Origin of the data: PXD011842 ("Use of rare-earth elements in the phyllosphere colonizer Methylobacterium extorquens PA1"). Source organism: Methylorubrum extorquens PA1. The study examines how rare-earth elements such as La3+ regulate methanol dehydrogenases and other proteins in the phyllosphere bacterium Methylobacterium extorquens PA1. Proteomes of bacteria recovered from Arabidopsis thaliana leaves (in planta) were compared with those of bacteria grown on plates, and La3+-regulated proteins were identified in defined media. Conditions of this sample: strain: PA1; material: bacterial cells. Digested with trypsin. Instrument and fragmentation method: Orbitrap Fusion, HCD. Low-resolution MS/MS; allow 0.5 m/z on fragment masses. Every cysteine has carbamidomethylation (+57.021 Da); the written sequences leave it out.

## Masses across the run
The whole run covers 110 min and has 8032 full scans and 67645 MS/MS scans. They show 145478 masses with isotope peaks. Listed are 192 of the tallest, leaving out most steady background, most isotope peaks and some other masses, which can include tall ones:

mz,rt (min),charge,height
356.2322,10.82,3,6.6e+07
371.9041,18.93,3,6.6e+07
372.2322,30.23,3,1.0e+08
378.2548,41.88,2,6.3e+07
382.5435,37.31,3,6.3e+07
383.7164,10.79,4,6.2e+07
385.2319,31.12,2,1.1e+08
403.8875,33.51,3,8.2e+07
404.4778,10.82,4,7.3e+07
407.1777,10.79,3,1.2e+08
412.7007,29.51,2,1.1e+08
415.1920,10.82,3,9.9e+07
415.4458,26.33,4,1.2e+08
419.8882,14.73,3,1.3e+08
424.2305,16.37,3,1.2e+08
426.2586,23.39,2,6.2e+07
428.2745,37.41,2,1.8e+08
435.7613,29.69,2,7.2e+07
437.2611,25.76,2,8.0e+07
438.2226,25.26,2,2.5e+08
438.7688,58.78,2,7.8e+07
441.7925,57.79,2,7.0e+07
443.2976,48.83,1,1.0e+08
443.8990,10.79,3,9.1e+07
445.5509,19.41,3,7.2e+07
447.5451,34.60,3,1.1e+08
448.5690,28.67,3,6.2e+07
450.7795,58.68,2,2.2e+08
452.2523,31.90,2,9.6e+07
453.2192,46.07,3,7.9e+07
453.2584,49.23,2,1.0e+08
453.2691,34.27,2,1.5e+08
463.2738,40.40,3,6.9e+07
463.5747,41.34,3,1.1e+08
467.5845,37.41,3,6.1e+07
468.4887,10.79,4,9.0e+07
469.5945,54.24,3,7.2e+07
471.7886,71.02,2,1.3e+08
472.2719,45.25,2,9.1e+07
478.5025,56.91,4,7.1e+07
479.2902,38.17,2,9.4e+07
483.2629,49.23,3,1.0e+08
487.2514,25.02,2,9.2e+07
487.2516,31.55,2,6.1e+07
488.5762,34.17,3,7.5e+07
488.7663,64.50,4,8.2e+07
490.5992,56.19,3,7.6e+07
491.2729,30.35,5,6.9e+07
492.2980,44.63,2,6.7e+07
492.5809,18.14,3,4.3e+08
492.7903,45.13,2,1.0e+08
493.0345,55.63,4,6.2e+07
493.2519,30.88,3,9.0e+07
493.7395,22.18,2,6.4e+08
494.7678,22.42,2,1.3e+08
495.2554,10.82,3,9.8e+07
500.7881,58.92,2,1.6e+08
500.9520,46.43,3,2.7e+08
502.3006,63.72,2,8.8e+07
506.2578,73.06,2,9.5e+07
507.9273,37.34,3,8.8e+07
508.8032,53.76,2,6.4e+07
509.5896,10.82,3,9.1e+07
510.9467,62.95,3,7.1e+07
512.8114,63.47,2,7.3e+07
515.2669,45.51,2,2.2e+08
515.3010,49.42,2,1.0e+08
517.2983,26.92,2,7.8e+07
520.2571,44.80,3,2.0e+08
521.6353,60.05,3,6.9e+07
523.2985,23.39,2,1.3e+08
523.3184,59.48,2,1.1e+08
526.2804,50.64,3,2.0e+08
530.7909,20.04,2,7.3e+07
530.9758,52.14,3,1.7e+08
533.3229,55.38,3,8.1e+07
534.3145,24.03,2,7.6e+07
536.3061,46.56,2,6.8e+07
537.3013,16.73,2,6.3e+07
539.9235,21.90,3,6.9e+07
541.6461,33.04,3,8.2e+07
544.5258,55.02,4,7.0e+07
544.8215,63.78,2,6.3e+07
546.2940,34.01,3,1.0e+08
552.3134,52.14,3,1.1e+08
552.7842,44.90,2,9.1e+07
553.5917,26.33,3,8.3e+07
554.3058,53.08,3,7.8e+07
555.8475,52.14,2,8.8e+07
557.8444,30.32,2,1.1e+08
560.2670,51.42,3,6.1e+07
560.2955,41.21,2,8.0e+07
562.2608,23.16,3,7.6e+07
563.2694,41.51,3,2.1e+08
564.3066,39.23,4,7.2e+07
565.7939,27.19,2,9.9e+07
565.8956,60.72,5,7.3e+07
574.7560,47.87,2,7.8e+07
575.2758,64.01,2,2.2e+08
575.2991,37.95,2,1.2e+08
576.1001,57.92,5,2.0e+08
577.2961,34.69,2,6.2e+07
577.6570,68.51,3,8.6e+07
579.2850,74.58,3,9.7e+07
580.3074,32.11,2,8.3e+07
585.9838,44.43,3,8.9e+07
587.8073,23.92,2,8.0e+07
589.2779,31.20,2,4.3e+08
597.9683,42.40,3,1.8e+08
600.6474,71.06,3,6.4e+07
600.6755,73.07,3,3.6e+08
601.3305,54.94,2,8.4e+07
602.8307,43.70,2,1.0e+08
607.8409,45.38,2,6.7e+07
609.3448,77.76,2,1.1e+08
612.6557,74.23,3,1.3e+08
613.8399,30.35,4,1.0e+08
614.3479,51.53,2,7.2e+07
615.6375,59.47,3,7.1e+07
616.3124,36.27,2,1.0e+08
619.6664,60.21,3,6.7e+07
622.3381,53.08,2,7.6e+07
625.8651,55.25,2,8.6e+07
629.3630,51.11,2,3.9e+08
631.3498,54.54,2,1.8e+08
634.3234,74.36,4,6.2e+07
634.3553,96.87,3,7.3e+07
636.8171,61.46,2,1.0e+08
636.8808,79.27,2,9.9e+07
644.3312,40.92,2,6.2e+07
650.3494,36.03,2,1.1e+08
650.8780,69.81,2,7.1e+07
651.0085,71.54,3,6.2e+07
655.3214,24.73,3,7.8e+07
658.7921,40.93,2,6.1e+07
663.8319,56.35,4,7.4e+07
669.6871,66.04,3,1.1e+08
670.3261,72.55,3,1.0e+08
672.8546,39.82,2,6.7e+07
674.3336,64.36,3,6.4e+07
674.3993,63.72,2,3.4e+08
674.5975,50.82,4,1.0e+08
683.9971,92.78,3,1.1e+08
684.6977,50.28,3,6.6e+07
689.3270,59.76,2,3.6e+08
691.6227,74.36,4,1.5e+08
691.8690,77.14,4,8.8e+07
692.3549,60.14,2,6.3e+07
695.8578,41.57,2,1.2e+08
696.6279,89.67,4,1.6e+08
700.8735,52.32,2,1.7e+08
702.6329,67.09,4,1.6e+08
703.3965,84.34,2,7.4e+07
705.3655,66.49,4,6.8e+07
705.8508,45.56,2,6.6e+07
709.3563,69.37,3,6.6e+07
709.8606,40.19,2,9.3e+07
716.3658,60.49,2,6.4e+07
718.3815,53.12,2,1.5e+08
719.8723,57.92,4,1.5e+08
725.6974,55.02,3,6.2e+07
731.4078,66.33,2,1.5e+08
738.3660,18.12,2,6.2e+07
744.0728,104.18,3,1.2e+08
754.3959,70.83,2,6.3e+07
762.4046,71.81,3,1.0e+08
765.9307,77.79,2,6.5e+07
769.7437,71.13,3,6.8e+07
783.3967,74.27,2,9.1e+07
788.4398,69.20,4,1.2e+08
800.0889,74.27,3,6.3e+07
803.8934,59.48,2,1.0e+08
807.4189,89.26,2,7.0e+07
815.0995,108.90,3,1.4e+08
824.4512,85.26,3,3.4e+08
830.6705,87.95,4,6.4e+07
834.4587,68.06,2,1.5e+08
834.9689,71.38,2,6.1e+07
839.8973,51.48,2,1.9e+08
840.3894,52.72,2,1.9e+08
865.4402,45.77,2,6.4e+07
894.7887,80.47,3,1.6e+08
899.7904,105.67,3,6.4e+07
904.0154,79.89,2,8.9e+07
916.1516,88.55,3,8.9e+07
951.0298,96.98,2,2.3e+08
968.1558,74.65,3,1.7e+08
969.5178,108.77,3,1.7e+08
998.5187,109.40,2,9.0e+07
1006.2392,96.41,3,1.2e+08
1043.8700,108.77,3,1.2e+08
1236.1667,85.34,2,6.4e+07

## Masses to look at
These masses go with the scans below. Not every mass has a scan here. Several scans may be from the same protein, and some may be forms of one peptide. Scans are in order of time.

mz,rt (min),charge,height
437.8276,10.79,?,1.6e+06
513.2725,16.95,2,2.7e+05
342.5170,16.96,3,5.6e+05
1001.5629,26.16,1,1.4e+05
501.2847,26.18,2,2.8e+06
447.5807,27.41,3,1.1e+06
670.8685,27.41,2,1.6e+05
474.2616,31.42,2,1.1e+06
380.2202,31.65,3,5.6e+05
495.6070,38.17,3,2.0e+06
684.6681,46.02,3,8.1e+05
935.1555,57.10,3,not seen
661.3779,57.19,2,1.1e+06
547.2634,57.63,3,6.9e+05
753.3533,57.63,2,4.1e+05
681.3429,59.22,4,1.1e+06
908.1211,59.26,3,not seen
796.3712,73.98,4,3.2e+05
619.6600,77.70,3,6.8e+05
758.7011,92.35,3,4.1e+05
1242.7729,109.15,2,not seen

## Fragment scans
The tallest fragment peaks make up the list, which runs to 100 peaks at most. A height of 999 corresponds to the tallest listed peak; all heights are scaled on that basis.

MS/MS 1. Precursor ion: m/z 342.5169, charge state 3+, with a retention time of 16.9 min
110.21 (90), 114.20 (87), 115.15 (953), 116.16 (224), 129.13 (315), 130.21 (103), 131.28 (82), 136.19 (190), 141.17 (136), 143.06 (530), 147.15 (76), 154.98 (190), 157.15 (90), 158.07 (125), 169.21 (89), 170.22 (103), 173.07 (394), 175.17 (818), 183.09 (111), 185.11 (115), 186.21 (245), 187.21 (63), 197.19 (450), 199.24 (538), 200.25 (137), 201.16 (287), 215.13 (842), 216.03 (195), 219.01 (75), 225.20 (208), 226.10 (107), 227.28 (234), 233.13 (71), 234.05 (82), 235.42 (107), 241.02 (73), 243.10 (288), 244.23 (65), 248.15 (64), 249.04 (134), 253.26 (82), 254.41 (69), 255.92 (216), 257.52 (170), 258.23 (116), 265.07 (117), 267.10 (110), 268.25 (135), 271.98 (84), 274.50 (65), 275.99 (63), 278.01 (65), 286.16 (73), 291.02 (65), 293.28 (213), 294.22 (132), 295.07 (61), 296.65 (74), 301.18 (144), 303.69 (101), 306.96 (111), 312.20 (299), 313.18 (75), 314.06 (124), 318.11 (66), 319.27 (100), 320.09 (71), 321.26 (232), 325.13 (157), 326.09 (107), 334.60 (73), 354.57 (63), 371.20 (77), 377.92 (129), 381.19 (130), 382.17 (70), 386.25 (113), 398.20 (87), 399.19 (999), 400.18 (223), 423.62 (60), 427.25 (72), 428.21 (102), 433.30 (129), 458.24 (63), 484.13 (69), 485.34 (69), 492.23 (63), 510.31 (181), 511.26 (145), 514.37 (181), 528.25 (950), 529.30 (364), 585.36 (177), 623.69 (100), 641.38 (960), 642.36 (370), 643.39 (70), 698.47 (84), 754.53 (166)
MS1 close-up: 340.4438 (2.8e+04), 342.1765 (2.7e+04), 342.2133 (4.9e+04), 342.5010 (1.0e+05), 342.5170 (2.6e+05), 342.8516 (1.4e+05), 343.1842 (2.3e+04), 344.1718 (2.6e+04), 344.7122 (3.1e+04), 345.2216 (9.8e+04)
Peak assignments: 175.17 -> y1; 312.20 -> y2; 399.19 -> y3; 528.25 -> y4; 641.38 -> y5; 321.26 -> y5²⁺; 754.53 -> y6; 377.92 -> y6²⁺; 143.06 -> b2; 158.07 -> y1-NH3; 381.19 -> y3-H2O; 115.15 -> a2; 110.21 -> immonium H; 400.18 -> y3 iso1; 529.30 -> y4 iso1; 642.36 -> y5 iso1
Likeliest peptide: AAEILESHR
Match confidence: 99%
Not ruled out: n/a
From: 4-alpha-glucanotransferase (KEC54_15260, A0AAX3W919, Methylorubrum extorquens)

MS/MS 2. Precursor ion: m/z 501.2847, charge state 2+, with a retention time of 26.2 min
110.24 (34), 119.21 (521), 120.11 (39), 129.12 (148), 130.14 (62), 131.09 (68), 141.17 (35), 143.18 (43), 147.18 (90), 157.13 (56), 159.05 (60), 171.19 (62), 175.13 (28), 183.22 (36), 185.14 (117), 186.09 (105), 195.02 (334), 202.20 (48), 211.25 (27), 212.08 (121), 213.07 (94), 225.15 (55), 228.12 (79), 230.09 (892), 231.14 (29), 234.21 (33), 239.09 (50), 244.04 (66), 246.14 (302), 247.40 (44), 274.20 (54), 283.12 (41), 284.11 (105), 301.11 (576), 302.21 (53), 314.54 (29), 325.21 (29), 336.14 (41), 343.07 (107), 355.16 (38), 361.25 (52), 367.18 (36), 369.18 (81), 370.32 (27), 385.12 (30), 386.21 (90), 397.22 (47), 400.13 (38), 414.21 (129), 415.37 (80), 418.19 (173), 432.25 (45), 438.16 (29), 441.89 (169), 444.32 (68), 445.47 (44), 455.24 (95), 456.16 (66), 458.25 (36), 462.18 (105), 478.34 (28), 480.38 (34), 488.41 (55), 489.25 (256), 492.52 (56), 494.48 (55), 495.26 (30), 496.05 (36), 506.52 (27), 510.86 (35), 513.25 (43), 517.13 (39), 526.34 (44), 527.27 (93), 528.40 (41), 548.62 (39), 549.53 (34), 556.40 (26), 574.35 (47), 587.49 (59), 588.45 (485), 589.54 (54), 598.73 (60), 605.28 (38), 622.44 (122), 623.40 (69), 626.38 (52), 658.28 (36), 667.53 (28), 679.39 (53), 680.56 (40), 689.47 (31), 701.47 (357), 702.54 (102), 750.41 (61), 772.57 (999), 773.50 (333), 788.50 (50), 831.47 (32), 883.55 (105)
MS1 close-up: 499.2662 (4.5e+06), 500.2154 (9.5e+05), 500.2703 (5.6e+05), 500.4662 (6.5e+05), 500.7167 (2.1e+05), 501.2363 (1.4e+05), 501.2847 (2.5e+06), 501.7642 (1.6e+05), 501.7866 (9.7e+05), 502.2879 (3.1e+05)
Peak assignments: 147.18 -> y1; 246.14 -> y2; 361.25 -> y3; 418.19 -> y4; 489.25 -> y5; 588.45 -> y6; 701.47 -> y7; 772.57 -> y8; 230.09 -> b2; 301.11 -> b3; 414.21 -> b4; 513.25 -> b5; 129.12 -> y1-H2O; 228.12 -> y2-H2O; 883.55 -> y9-NH3; 441.89 -> y9-H2O²⁺; 212.08 -> b2-H2O; 283.12 -> b3-H2O; 284.11 -> b3-NH3; 397.22 -> b4-NH3; 386.21 -> a4; 589.54 -> y6 iso1; 702.54 -> y7 iso1; 773.50 -> y8 iso1
Likeliest peptide: TQAIVAGDVK
Match confidence: 99%
Not ruled out: n/a
From: Lipoprotein (Mchl_2900, B7KQH5, Methylorubrum extorquens)

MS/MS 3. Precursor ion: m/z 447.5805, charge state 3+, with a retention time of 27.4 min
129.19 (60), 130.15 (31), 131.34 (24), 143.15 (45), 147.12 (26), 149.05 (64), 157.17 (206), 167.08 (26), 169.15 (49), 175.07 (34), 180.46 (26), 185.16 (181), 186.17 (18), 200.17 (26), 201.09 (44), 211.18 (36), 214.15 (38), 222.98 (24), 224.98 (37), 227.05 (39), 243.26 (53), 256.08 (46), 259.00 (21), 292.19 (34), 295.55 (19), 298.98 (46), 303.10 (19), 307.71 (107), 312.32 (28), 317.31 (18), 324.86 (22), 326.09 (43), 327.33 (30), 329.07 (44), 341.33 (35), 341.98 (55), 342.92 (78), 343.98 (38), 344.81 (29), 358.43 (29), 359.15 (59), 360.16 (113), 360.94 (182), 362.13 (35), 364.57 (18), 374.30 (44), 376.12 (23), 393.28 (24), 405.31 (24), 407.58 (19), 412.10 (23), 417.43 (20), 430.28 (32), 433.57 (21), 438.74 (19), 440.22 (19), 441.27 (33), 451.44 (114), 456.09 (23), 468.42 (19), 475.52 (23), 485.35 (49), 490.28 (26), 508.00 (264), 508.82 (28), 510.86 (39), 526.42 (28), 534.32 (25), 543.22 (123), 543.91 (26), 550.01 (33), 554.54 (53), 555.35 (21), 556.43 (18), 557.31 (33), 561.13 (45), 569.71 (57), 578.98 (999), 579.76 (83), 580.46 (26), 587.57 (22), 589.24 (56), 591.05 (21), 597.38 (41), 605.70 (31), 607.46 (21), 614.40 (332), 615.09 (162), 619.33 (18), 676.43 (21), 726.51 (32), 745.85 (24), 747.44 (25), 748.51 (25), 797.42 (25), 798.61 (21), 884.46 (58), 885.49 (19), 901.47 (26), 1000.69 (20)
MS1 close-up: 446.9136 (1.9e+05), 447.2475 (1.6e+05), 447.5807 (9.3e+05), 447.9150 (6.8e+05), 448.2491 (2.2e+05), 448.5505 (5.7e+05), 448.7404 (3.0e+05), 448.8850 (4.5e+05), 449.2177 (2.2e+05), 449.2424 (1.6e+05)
Peak assignments: 175.07 -> y1; 485.35 -> y4; 614.40 -> y5; 307.71 -> y5²⁺; 901.47 -> y8; 451.44 -> y8²⁺; 508.00 -> y9²⁺; 543.22 -> y10²⁺; 578.98 -> y11²⁺; 185.16 -> b2; 157.17 -> a2 or y1-H2O
Likeliest peptide: LAAALSAEERGPR
Match confidence: 99%
Not ruled out: n/a
From: 4-alpha-glucanotransferase (KEC54_15260, A0AAX3W919, Methylorubrum extorquens)

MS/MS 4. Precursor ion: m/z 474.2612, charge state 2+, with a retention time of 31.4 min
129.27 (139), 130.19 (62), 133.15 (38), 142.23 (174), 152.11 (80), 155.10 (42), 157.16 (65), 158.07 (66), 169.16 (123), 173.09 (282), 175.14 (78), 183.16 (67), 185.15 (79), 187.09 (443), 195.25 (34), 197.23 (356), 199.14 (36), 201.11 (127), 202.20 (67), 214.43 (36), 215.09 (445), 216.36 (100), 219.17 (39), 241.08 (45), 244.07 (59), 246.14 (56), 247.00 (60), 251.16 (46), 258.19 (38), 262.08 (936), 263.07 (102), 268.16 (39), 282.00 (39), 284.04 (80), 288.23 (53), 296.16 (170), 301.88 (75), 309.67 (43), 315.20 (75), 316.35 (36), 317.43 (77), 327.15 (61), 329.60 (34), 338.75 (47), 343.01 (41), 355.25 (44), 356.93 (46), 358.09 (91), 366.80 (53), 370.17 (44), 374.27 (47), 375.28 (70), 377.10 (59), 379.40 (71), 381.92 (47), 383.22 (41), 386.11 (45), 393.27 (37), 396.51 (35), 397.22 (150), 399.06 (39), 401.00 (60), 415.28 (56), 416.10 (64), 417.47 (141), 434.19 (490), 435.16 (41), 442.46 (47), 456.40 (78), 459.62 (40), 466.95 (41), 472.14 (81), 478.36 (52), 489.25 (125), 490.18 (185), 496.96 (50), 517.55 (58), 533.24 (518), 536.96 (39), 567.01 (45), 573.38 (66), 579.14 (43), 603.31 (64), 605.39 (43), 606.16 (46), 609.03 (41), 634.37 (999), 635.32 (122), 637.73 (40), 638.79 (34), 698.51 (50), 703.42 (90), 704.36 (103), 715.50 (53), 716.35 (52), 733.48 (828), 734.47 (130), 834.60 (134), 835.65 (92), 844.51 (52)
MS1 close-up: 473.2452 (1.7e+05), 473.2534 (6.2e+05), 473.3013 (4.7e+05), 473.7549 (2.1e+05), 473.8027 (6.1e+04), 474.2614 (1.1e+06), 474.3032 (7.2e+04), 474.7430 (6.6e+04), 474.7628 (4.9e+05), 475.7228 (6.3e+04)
Peak assignments: 175.14 -> y1; 262.08 -> y2; 377.10 -> y3; 434.19 -> y4; 533.24 -> y5; 634.37 -> y6; 733.48 -> y7; 834.60 -> y8; 215.09 -> b2; 415.28 -> b4; 197.23 -> b2-H2O; 296.16 -> b3-H2O; 397.22 -> b4-H2O; 187.09 -> a2; 435.16 -> y4 iso1; 635.32 -> y6 iso1; 734.47 -> y7 iso1; 835.65 -> y8 iso1
Likeliest peptide: LTVTVGDSR
Match confidence: 99%
Not ruled out: n/a
From: 4-alpha-glucanotransferase (KEC54_15260, A0AAX3W919, Methylorubrum extorquens)

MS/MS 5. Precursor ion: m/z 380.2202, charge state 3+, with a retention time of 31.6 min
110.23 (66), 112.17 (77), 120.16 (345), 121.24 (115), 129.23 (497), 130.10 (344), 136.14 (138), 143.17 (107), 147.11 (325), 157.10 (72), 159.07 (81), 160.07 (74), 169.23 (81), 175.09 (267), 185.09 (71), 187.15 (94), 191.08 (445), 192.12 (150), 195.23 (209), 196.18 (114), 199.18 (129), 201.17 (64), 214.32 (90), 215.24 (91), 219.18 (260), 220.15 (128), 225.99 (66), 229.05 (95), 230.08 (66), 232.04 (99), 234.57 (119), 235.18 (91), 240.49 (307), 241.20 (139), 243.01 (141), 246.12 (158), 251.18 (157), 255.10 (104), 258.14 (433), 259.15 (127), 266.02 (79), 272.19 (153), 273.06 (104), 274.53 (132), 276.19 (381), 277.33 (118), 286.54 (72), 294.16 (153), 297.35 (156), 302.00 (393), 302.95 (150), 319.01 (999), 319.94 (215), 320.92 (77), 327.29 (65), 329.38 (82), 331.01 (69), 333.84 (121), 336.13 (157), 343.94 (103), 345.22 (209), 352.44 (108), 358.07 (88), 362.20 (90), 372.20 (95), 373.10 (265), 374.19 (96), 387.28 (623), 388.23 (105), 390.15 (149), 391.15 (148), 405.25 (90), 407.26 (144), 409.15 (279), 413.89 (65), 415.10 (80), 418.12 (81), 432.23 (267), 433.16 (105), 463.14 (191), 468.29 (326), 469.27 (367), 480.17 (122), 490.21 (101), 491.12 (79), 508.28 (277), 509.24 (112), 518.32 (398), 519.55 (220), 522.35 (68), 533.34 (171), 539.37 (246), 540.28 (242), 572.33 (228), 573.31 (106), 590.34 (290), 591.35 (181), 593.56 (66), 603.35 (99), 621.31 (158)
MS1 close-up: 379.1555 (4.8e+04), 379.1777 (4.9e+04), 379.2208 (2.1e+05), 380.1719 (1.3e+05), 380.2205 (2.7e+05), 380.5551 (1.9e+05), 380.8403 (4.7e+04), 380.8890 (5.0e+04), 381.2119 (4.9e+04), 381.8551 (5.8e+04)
Peak assignments: 147.11 -> y1; 276.19 -> y2; 405.25 -> y3; 518.32 -> y4; 409.15 -> b4; 508.28 -> b5; 621.31 -> b6; 432.23 -> b8²⁺; 187.15 -> a2; 509.24 -> b5 iso1
Likeliest peptide: TLHGVLIEEK
Match confidence: 99%
Not ruled out: n/a
From: Urease accessory protein UreG 2 (ureG2, A9W297, Methylorubrum extorquens)

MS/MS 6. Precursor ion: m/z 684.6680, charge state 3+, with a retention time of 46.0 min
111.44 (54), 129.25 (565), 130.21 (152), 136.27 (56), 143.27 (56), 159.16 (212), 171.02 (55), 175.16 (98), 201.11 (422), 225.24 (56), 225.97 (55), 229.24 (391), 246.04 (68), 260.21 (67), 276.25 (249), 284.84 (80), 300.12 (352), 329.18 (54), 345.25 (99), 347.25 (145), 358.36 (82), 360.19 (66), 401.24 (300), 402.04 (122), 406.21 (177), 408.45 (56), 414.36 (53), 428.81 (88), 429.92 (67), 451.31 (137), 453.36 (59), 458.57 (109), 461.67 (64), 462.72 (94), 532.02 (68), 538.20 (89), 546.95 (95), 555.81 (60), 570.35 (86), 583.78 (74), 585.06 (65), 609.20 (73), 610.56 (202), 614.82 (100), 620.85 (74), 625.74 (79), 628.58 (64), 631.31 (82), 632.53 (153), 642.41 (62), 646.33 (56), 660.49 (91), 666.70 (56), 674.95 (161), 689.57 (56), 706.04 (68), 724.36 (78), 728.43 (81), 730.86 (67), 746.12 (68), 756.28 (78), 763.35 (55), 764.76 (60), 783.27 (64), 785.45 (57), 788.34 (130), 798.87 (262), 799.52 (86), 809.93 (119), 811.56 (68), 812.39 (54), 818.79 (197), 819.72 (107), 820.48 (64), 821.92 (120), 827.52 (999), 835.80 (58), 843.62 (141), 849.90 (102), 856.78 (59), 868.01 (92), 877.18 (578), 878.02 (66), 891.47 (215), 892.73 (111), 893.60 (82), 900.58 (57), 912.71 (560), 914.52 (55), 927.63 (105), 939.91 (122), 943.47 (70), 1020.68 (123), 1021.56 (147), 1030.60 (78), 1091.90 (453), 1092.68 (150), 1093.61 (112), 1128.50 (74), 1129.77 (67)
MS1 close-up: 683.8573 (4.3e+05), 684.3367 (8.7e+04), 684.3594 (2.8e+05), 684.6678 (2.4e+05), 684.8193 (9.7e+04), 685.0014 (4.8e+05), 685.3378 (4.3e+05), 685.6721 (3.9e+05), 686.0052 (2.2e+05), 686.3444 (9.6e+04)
Peak assignments: 175.16 -> y1; 401.24 -> y3; 538.20 -> y4; 811.56 -> y6; 798.87 -> y14²⁺; 827.52 -> y15²⁺; 877.18 -> y16²⁺; 912.71 -> y17²⁺; 229.24 -> b2; 300.12 -> b3; 642.41 -> b7; 1128.50 -> b12; 939.91 -> b18²⁺; 201.11 -> a2 or y3²⁺; 159.16 -> immonium W
Likeliest peptide: DLAVGADRGGSEIWSHPER
Match confidence: 99%
Not ruled out: n/a
From: 4-alpha-glucanotransferase (KEC54_15260, A0AAX3W919, Methylorubrum extorquens)

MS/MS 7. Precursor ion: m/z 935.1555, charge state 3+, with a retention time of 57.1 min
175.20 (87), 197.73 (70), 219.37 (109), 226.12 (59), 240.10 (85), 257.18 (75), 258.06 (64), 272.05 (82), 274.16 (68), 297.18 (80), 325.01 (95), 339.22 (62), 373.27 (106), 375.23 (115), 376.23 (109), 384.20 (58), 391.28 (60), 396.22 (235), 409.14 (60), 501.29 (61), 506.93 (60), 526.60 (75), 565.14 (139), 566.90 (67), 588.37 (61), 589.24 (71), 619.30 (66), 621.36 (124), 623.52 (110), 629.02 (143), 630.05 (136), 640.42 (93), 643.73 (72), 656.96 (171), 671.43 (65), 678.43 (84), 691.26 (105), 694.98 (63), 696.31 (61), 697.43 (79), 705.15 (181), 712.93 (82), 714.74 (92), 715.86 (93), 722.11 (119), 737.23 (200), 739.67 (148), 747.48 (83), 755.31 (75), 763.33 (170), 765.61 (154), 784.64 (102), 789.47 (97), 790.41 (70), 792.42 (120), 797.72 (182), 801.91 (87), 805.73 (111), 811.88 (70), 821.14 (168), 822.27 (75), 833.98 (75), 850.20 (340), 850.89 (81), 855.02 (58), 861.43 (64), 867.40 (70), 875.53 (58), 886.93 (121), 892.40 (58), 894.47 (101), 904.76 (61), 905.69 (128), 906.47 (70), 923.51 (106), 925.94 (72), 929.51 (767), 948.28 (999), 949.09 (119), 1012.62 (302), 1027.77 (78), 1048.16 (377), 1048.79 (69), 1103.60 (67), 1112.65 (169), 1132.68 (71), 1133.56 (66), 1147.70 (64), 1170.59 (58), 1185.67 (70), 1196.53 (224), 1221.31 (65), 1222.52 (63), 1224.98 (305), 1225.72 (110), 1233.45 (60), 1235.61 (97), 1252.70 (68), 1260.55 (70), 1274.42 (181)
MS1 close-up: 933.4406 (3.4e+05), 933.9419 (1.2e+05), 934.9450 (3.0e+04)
Peak assignments: 175.20 -> y1; 375.23 -> y7²⁺; 737.23 -> y13²⁺; 801.91 -> y14²⁺; 850.20 -> y15²⁺; 948.28 -> y17²⁺; 1012.62 -> y18²⁺; 1048.16 -> y19²⁺; 1147.70 -> y21²⁺; 765.61 -> y21³⁺; 1224.98 -> y23²⁺; 1274.42 -> y24²⁺; 257.18 -> b2; 714.74 -> b14²⁺; 619.30 -> y6-NH3; 240.10 -> b2-NH3; 339.22 -> b3-NH3; 396.22 -> b4-NH3; 691.26 -> b7-H2O; 763.33 -> b8-NH3; 1185.67 -> b12-NH3; 929.51 -> parent-H2O³⁺
Likeliest peptide: QQVGPAQAEPVPEPEQNRVIIAGYGR
Match confidence: 98%
Not ruled out: n/a
From: Cation:proton antiporter (KEC54_26525, A0AAX3WGB4, Methylorubrum extorquens)

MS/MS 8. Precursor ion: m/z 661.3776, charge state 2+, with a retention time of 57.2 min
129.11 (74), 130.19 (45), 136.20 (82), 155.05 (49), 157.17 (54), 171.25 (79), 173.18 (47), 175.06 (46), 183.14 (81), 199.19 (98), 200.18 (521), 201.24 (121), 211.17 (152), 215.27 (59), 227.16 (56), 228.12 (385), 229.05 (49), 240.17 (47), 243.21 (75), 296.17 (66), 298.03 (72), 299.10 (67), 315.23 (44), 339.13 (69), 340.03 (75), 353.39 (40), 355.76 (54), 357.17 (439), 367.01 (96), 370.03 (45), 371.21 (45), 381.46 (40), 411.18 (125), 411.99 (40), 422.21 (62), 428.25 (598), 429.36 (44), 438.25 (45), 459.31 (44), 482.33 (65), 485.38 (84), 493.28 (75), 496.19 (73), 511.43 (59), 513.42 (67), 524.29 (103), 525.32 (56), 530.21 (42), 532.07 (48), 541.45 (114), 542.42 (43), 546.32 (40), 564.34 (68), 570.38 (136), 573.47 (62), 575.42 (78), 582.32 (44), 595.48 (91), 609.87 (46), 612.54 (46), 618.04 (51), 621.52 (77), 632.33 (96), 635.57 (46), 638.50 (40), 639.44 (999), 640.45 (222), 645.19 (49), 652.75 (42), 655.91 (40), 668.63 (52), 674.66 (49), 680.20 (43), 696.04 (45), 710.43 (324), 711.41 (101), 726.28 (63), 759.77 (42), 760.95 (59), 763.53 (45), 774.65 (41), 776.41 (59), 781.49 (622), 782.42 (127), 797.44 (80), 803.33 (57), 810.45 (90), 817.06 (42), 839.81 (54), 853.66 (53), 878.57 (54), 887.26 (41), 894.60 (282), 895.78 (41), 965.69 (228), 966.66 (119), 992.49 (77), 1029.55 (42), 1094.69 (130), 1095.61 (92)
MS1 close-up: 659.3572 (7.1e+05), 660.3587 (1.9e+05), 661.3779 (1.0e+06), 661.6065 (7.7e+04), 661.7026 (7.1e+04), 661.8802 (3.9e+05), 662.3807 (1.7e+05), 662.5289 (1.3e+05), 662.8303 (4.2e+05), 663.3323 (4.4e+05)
Peak assignments: 485.38 -> y5; 542.42 -> y6; 639.44 -> y7; 710.43 -> y8; 781.49 -> y9; 894.60 -> y10; 965.69 -> y11; 1094.69 -> y12; 228.12 -> b2; 357.17 -> b3; 541.45 -> b5; 129.11 -> y1-H2O; 211.17 -> b2-NH3; 339.13 -> b3-H2O; 411.18 -> b4-NH3; 524.29 -> b5-NH3; 200.18 -> a2; 513.42 -> a5; 428.25 -> b4 or y4; 595.48 -> b6-NH3 or y13-H2O²⁺; 411.99 -> b4-NH3 iso1; 640.45 -> y7 iso1; 711.41 -> y8 iso1; 782.42 -> y9 iso1; 895.78 -> y10 iso1; 966.66 -> y11 iso1; 1095.61 -> y12 iso1
Likeliest peptide: NLEAIAAPGGPLAK
Match confidence: 99%
Not ruled out: n/a
From: 4-alpha-glucanotransferase (KEC54_15260, A0AAX3W919, Methylorubrum extorquens)

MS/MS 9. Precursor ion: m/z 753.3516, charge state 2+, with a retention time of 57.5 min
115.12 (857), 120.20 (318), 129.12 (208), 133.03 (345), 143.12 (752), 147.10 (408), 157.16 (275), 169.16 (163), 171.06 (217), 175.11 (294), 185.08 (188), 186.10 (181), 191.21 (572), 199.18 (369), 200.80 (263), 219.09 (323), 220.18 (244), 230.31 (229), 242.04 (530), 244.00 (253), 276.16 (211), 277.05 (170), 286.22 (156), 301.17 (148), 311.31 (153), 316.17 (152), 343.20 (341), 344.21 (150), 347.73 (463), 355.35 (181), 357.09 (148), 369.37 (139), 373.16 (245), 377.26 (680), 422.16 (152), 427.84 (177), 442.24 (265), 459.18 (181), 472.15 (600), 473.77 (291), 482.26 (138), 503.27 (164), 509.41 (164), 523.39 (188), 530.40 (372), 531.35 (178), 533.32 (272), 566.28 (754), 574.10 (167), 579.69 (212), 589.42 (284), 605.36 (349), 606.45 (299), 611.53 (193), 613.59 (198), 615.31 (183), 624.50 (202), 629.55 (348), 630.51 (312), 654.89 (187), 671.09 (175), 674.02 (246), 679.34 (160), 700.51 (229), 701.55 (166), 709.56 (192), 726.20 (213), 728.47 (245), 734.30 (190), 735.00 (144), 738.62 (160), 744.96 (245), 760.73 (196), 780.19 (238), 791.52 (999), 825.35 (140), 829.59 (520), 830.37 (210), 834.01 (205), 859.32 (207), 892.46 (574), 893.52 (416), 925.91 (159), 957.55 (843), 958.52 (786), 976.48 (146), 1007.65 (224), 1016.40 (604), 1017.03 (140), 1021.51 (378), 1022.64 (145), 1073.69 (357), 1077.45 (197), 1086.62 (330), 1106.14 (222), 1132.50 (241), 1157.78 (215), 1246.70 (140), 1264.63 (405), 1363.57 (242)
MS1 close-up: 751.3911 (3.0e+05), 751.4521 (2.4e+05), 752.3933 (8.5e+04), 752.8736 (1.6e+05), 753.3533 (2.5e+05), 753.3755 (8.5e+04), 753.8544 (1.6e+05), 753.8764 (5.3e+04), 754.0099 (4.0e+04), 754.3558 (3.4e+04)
Peak assignments: -
Likeliest peptide: no confident match

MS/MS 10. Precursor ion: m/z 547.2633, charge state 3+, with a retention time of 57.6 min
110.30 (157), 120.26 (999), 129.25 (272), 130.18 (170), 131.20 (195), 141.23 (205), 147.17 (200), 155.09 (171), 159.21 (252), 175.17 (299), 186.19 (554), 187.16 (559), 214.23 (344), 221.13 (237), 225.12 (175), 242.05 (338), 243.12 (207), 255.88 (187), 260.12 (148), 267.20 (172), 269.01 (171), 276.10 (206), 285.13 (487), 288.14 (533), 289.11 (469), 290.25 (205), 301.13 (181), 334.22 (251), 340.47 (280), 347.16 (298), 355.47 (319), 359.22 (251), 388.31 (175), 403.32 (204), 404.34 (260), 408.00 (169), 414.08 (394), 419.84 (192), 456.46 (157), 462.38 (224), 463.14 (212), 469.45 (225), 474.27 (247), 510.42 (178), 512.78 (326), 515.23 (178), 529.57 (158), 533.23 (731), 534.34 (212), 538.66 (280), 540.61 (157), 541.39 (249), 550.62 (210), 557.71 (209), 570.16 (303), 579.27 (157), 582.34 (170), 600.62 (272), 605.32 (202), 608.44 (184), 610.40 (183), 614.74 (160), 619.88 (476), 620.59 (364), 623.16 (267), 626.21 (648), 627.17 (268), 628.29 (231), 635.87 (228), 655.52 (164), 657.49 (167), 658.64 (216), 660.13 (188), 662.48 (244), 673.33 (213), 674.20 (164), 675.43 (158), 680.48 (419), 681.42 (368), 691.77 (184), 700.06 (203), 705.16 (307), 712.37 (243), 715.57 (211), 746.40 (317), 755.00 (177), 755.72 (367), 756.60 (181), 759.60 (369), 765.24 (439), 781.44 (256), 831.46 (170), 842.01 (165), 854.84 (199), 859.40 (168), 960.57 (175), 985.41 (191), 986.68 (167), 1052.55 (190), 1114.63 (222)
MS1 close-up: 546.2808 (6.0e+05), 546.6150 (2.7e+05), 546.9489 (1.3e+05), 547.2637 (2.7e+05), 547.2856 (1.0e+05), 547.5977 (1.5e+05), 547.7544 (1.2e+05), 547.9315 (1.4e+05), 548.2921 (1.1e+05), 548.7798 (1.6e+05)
Peak assignments: 147.17 -> y1; 276.10 -> y2; 347.16 -> y3; 462.38 -> y4; 533.23 -> y5; 680.48 -> y6; 781.44 -> y7; 985.41 -> y9; 1114.63 -> y10; 557.71 -> y10²⁺; 626.21 -> y11²⁺; 700.06 -> y12²⁺; 242.05 -> b2; 712.37 -> b6; 859.40 -> b7; 960.57 -> b8; 515.23 -> y5-H2O; 225.12 -> b2-NH3; 214.23 -> a2; 541.39 -> parent-H2O³⁺; 120.26 -> immonium F; 534.34 -> y5 iso1
Likeliest peptide: LQFHEGFTFADAEK
Match confidence: 99%
Not ruled out: n/a
From: 4-alpha-glucanotransferase (KEC54_15260, A0AAX3W919, Methylorubrum extorquens)

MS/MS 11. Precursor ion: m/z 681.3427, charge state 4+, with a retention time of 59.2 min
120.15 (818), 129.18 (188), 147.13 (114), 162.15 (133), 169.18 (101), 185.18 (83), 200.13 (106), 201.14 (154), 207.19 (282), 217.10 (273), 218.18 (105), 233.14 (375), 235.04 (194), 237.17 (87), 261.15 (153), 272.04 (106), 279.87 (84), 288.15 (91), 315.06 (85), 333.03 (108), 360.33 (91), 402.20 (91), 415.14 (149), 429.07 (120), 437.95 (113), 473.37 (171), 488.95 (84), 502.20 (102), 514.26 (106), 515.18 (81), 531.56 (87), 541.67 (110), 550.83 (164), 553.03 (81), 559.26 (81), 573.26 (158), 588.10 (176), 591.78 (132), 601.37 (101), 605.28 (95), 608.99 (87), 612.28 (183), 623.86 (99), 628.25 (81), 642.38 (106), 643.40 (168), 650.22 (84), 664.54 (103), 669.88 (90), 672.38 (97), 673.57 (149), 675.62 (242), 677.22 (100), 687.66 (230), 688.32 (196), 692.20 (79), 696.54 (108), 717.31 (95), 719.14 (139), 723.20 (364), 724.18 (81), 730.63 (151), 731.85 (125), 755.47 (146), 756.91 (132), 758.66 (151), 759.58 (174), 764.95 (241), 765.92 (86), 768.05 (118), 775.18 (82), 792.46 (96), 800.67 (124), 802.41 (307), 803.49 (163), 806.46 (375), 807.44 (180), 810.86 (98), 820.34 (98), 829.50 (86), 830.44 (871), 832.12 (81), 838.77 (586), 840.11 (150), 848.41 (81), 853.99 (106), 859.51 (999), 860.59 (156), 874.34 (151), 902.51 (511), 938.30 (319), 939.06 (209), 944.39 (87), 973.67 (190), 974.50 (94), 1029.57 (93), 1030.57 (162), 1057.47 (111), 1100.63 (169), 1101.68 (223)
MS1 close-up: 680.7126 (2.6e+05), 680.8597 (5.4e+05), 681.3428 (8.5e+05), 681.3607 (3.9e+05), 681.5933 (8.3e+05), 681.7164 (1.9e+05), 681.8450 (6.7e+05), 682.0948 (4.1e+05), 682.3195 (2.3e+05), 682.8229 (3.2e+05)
Peak assignments: 147.13 -> y1; 360.33 -> y4; 473.37 -> y5; 673.57 -> y7; 687.66 -> y14²⁺; 723.20 -> y15²⁺; 758.66 -> y16²⁺; 838.77 -> y17²⁺; 902.51 -> y19²⁺; 938.30 -> y20²⁺; 973.67 -> y21²⁺; 692.20 -> y22³⁺; 806.46 -> y25³⁺; 235.04 -> b2; 848.41 -> b8; 488.95 -> b10²⁺; 675.62 -> b14²⁺; 217.10 -> b2-H2O; 288.15 -> b3-H2O; 207.19 -> a2; 830.44 -> y26³⁺ or b8-H2O; 859.51 -> b27³⁺ or y27³⁺; 120.15 -> immonium F
Likeliest peptide: FSADLDKAAGACAAGREGEATSLLAAAK
Match confidence: 99%
Not ruled out: n/a
From: Lipoprotein (Mchl_2900, B7KQH5, Methylorubrum extorquens)

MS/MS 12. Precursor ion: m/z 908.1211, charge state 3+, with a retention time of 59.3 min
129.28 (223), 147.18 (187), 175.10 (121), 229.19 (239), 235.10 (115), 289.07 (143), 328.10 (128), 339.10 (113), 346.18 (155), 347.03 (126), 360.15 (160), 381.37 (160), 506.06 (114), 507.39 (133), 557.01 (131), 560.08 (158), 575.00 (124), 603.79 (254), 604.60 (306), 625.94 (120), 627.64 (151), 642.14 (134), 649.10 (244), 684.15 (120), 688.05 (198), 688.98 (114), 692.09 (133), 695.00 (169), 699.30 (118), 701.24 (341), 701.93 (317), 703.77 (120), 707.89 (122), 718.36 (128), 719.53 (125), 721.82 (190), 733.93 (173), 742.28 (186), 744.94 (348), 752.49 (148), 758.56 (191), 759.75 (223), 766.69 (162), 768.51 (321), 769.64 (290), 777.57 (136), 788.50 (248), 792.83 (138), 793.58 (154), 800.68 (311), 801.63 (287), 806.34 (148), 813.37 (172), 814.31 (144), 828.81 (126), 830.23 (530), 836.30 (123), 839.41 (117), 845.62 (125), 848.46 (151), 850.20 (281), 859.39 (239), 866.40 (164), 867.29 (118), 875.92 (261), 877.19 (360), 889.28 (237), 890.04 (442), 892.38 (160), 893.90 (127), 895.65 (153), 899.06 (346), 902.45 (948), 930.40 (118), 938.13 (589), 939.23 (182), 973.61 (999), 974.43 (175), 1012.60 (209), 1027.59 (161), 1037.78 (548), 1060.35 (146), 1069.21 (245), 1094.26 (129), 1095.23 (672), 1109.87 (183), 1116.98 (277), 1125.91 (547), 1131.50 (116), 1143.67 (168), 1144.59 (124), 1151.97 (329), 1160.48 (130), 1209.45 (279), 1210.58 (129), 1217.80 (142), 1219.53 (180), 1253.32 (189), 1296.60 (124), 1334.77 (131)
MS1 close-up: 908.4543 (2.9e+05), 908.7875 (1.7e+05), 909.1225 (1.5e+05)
Same neutral mass as scan 11, in a different charge state and at about the same time. Recurring here: that scan's b2, b8, y1, y4, y16²⁺, y20²⁺ and y21²⁺.
Peak assignments: 147.18 -> y1; 289.07 -> y3; 360.15 -> y4; 845.62 -> y9; 1160.48 -> y12; 758.56 -> y16²⁺; 938.13 -> y20²⁺; 973.61 -> y21²⁺; 1037.78 -> y22²⁺; 1095.23 -> y23²⁺; 1151.97 -> y24²⁺; 768.51 -> y24³⁺; 235.10 -> b2; 777.57 -> b7; 848.46 -> b8; 604.60 -> b12²⁺; 703.77 -> b15²⁺; 1069.21 -> b22²⁺; 1125.91 -> b23²⁺; 1217.80 -> b25²⁺; 1253.32 -> b26²⁺
Likeliest peptide: FSADLDKAAGACAAGREGEATSLLAAAK
Match confidence: 99%
Not ruled out: n/a
From: Lipoprotein (Mchl_2900, B7KQH5, Methylorubrum extorquens)

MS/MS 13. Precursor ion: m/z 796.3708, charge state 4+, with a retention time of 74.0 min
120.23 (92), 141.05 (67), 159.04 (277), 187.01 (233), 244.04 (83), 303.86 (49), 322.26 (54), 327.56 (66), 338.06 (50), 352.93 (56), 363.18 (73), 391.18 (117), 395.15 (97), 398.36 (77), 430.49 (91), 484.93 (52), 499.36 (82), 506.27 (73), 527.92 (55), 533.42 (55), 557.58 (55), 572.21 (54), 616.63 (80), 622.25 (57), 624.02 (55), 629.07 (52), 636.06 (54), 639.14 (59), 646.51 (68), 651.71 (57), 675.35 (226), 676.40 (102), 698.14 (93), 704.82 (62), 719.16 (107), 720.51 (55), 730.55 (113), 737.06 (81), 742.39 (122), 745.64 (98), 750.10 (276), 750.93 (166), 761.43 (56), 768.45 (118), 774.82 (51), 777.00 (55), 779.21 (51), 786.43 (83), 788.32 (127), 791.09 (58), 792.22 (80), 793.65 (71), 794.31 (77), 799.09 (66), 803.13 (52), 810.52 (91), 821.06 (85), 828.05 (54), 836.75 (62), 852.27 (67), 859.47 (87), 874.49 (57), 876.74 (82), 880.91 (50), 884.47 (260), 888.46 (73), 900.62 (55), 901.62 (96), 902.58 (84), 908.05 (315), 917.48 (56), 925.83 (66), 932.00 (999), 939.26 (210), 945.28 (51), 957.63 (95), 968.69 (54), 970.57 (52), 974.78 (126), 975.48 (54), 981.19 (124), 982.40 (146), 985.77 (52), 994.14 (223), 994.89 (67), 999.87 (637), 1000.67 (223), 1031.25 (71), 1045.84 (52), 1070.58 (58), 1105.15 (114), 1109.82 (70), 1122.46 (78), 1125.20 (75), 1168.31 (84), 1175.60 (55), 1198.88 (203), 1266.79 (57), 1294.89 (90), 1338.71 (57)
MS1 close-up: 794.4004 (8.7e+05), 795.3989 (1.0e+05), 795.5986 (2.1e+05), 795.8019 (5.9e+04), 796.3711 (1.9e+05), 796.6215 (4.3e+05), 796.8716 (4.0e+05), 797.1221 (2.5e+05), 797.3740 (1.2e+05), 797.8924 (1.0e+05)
Peak assignments: 322.26 -> y2; 675.35 -> y5; 788.32 -> y6; 859.47 -> y7; 430.49 -> y7²⁺; 1109.82 -> y20²⁺; 884.47 -> y23³⁺; 908.05 -> y24³⁺; 999.87 -> y27³⁺; 187.01 -> b2; 244.04 -> b3; 391.18 -> b4; 533.42 -> b6; 876.74 -> b17²⁺; 981.19 -> b19²⁺; 1105.15 -> b21²⁺; 159.04 -> a2; 792.22 -> parent-H2O⁴⁺; 120.23 -> immonium F; 676.40 -> y5 iso1
Likeliest peptide: DAGFAAFREEGGENLTSHATFDALSEHFR
Match confidence: 99%
Not ruled out: n/a
From: 4-alpha-glucanotransferase (KEC54_15260, A0AAX3W919, Methylorubrum extorquens)

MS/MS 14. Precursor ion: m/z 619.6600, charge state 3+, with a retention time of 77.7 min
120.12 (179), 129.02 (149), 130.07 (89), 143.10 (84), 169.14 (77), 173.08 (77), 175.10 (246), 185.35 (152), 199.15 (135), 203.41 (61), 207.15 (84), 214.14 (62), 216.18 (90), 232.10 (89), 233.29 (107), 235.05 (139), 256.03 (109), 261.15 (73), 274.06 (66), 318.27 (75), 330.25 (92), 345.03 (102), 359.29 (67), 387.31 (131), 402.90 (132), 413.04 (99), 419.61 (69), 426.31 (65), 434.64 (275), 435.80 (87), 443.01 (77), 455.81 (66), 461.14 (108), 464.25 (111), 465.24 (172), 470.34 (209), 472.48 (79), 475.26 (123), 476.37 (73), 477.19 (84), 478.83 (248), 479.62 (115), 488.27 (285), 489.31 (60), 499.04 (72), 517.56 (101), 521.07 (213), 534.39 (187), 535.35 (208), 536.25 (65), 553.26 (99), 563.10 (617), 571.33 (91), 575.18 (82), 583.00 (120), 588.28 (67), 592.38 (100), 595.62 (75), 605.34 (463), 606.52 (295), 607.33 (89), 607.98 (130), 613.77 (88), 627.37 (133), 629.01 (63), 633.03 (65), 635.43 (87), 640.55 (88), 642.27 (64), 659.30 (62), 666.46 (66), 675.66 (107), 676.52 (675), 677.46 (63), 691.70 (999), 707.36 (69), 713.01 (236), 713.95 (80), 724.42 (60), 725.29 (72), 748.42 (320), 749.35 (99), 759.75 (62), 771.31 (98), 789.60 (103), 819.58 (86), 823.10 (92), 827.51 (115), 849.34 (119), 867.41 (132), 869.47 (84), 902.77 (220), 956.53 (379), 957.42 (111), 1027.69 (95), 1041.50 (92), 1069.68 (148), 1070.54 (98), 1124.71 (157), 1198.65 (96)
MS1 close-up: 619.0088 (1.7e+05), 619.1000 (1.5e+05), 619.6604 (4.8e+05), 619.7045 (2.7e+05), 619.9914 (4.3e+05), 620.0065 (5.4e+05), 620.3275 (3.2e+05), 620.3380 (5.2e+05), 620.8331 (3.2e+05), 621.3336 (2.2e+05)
Peak assignments: 175.10 -> y1; 488.27 -> y4; 635.43 -> y5; 318.27 -> y5²⁺; 748.42 -> y6; 819.58 -> y7; 956.53 -> y8; 478.83 -> y8²⁺; 1027.69 -> y9; 1124.71 -> y10; 563.10 -> y10²⁺; 691.70 -> y13²⁺; 129.02 -> b2; 216.18 -> b3; 676.52 -> b14-H2O²⁺; 613.77 -> parent-H2O³⁺; 120.12 -> immonium F; 489.31 -> y4 iso1; 749.35 -> y6 iso1; 957.42 -> y8 iso1
Likeliest peptide: GASFLGLSPAHALFPTDR
Match confidence: 99%
Not ruled out: n/a
From: 4-alpha-glucanotransferase (KEC54_15260, A0AAX3W919, Methylorubrum extorquens)

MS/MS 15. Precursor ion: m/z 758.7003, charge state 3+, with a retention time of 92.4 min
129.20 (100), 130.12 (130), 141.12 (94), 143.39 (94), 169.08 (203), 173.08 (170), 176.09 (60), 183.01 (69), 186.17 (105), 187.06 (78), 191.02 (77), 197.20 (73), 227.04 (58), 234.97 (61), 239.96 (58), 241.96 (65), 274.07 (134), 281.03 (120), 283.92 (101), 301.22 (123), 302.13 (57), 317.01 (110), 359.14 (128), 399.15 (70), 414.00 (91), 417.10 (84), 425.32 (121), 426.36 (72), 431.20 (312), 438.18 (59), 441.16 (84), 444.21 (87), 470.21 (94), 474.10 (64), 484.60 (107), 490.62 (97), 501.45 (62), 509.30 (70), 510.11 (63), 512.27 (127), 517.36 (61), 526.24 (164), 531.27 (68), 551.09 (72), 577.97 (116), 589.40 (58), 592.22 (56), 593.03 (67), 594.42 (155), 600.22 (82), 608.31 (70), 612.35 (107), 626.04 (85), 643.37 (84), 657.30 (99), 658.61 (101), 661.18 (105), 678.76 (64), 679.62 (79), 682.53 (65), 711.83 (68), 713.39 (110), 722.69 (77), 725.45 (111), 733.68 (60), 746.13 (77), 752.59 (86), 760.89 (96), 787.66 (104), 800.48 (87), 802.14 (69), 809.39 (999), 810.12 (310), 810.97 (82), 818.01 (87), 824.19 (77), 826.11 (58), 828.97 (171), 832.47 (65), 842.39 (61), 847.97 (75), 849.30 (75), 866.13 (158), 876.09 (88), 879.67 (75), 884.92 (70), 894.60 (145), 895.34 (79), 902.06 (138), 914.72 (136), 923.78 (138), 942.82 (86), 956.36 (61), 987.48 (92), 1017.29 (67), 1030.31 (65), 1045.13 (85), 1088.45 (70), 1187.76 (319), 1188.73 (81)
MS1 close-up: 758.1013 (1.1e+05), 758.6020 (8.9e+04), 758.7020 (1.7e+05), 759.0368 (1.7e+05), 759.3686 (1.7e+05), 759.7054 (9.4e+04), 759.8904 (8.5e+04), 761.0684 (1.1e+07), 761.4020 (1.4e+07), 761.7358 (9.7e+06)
Peak assignments: 1187.76 -> y10; 594.42 -> y10²⁺; 725.45 -> y12²⁺; 760.89 -> y13²⁺; 809.39 -> y14²⁺; 866.13 -> y15²⁺; 577.97 -> y15³⁺; 894.60 -> y16²⁺; 987.48 -> y17²⁺; 1045.13 -> y18²⁺; 186.17 -> b2; 301.22 -> b3; 657.30 -> b6; 593.03 -> b11²⁺; 129.20 -> y1-H2O; 130.12 -> y1-NH3; 169.08 -> b2-NH3; 470.21 -> b4-NH3; 526.24 -> b5-H2O; 1188.73 -> y10 iso1
Likeliest peptide: GQDWGLPAFDPLEMERDGLK
Match confidence: 99%
Not ruled out: n/a
From: 4-alpha-glucanotransferase (KEC54_15260, A0AAX3W919, Methylorubrum extorquens)

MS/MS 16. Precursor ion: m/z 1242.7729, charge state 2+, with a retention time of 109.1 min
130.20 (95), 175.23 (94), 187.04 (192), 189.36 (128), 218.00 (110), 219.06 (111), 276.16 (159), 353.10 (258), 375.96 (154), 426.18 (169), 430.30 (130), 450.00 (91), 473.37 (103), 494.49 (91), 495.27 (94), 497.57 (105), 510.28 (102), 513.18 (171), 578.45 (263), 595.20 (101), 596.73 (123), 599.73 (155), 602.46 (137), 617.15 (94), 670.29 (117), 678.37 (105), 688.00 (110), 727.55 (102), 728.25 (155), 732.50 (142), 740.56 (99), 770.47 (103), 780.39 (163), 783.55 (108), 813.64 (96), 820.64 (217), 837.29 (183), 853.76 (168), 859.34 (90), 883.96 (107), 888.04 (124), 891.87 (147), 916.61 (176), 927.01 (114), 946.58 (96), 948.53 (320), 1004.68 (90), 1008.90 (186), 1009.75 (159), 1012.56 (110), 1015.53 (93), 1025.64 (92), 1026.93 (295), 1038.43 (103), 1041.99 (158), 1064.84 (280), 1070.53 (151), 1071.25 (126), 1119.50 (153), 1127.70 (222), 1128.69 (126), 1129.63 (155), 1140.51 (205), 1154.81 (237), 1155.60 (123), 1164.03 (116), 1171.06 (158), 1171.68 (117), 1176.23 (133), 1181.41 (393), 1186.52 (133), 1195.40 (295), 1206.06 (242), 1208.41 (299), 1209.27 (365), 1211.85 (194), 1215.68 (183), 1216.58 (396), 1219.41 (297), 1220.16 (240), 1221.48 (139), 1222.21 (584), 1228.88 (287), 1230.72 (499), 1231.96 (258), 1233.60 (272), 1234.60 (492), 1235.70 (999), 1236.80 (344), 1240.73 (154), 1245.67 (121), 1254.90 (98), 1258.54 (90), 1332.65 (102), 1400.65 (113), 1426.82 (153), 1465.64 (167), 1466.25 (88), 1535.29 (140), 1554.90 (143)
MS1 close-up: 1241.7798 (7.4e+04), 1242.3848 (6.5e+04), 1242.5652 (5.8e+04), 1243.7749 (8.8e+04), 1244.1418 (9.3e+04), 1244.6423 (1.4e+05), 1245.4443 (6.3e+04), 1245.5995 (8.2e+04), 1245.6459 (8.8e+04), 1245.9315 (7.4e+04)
Peak assignments: -
Likeliest peptide: unidentified

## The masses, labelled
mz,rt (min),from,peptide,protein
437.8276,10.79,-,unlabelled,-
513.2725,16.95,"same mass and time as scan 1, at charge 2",AAEILESHR,4-alpha-glucanotransferase (A0AAX3W919)
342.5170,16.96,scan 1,AAEILESHR,4-alpha-glucanotransferase (A0AAX3W919)
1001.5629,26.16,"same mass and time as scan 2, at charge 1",TQAIVAGDVK,Lipoprotein (B7KQH5)
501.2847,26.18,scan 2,TQAIVAGDVK,Lipoprotein (B7KQH5)
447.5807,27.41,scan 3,LAAALSAEERGPR,4-alpha-glucanotransferase (A0AAX3W919)
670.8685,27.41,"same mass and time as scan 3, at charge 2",LAAALSAEERGPR,4-alpha-glucanotransferase (A0AAX3W919)
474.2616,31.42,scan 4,LTVTVGDSR,4-alpha-glucanotransferase (A0AAX3W919)
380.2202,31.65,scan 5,TLHGVLIEEK,ureG2
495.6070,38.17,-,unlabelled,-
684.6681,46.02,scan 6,DLAVGADRGGSEIWSHPER,4-alpha-glucanotransferase (A0AAX3W919)
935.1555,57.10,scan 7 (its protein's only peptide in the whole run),QQVGPAQAEPVPEPEQNRVIIAGYGR,Cation:proton antiporter (A0AAX3WGB4) (rests on one peptide)
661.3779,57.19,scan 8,NLEAIAAPGGPLAK,4-alpha-glucanotransferase (A0AAX3W919)
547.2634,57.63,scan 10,LQFHEGFTFADAEK,4-alpha-glucanotransferase (A0AAX3W919)
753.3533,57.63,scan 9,unlabelled,-
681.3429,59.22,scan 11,FSADLDKAAGACAAGREGEATSLLAAAK,Lipoprotein (B7KQH5)
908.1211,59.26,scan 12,FSADLDKAAGACAAGREGEATSLLAAAK,Lipoprotein (B7KQH5)
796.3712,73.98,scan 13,DAGFAAFREEGGENLTSHATFDALSEHFR,4-alpha-glucanotransferase (A0AAX3W919)
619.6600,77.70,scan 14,GASFLGLSPAHALFPTDR,4-alpha-glucanotransferase (A0AAX3W919)
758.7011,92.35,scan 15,GQDWGLPAFDPLEMERDGLK,4-alpha-glucanotransferase (A0AAX3W919)
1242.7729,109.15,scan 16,unlabelled,-

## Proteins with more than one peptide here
- Scans 1, 3, 4, 6, 8, 10, 13, 14 and 15: 9 peptides of 4-alpha-glucanotransferase (KEC54_15260, A0AAX3W919, Methylorubrum extorquens). These scans cover residues 138-146, 206-223, 255-263, 302-330, 396-414, 432-451, 680-706 and 723-736 of its 1646 residues.
- Scans 2, 11 and 12: 2 peptides of Lipoprotein (Mchl_2900, B7KQH5, Methylorubrum extorquens). These scans cover residues 54-63 and 75-102 of its 108 residues.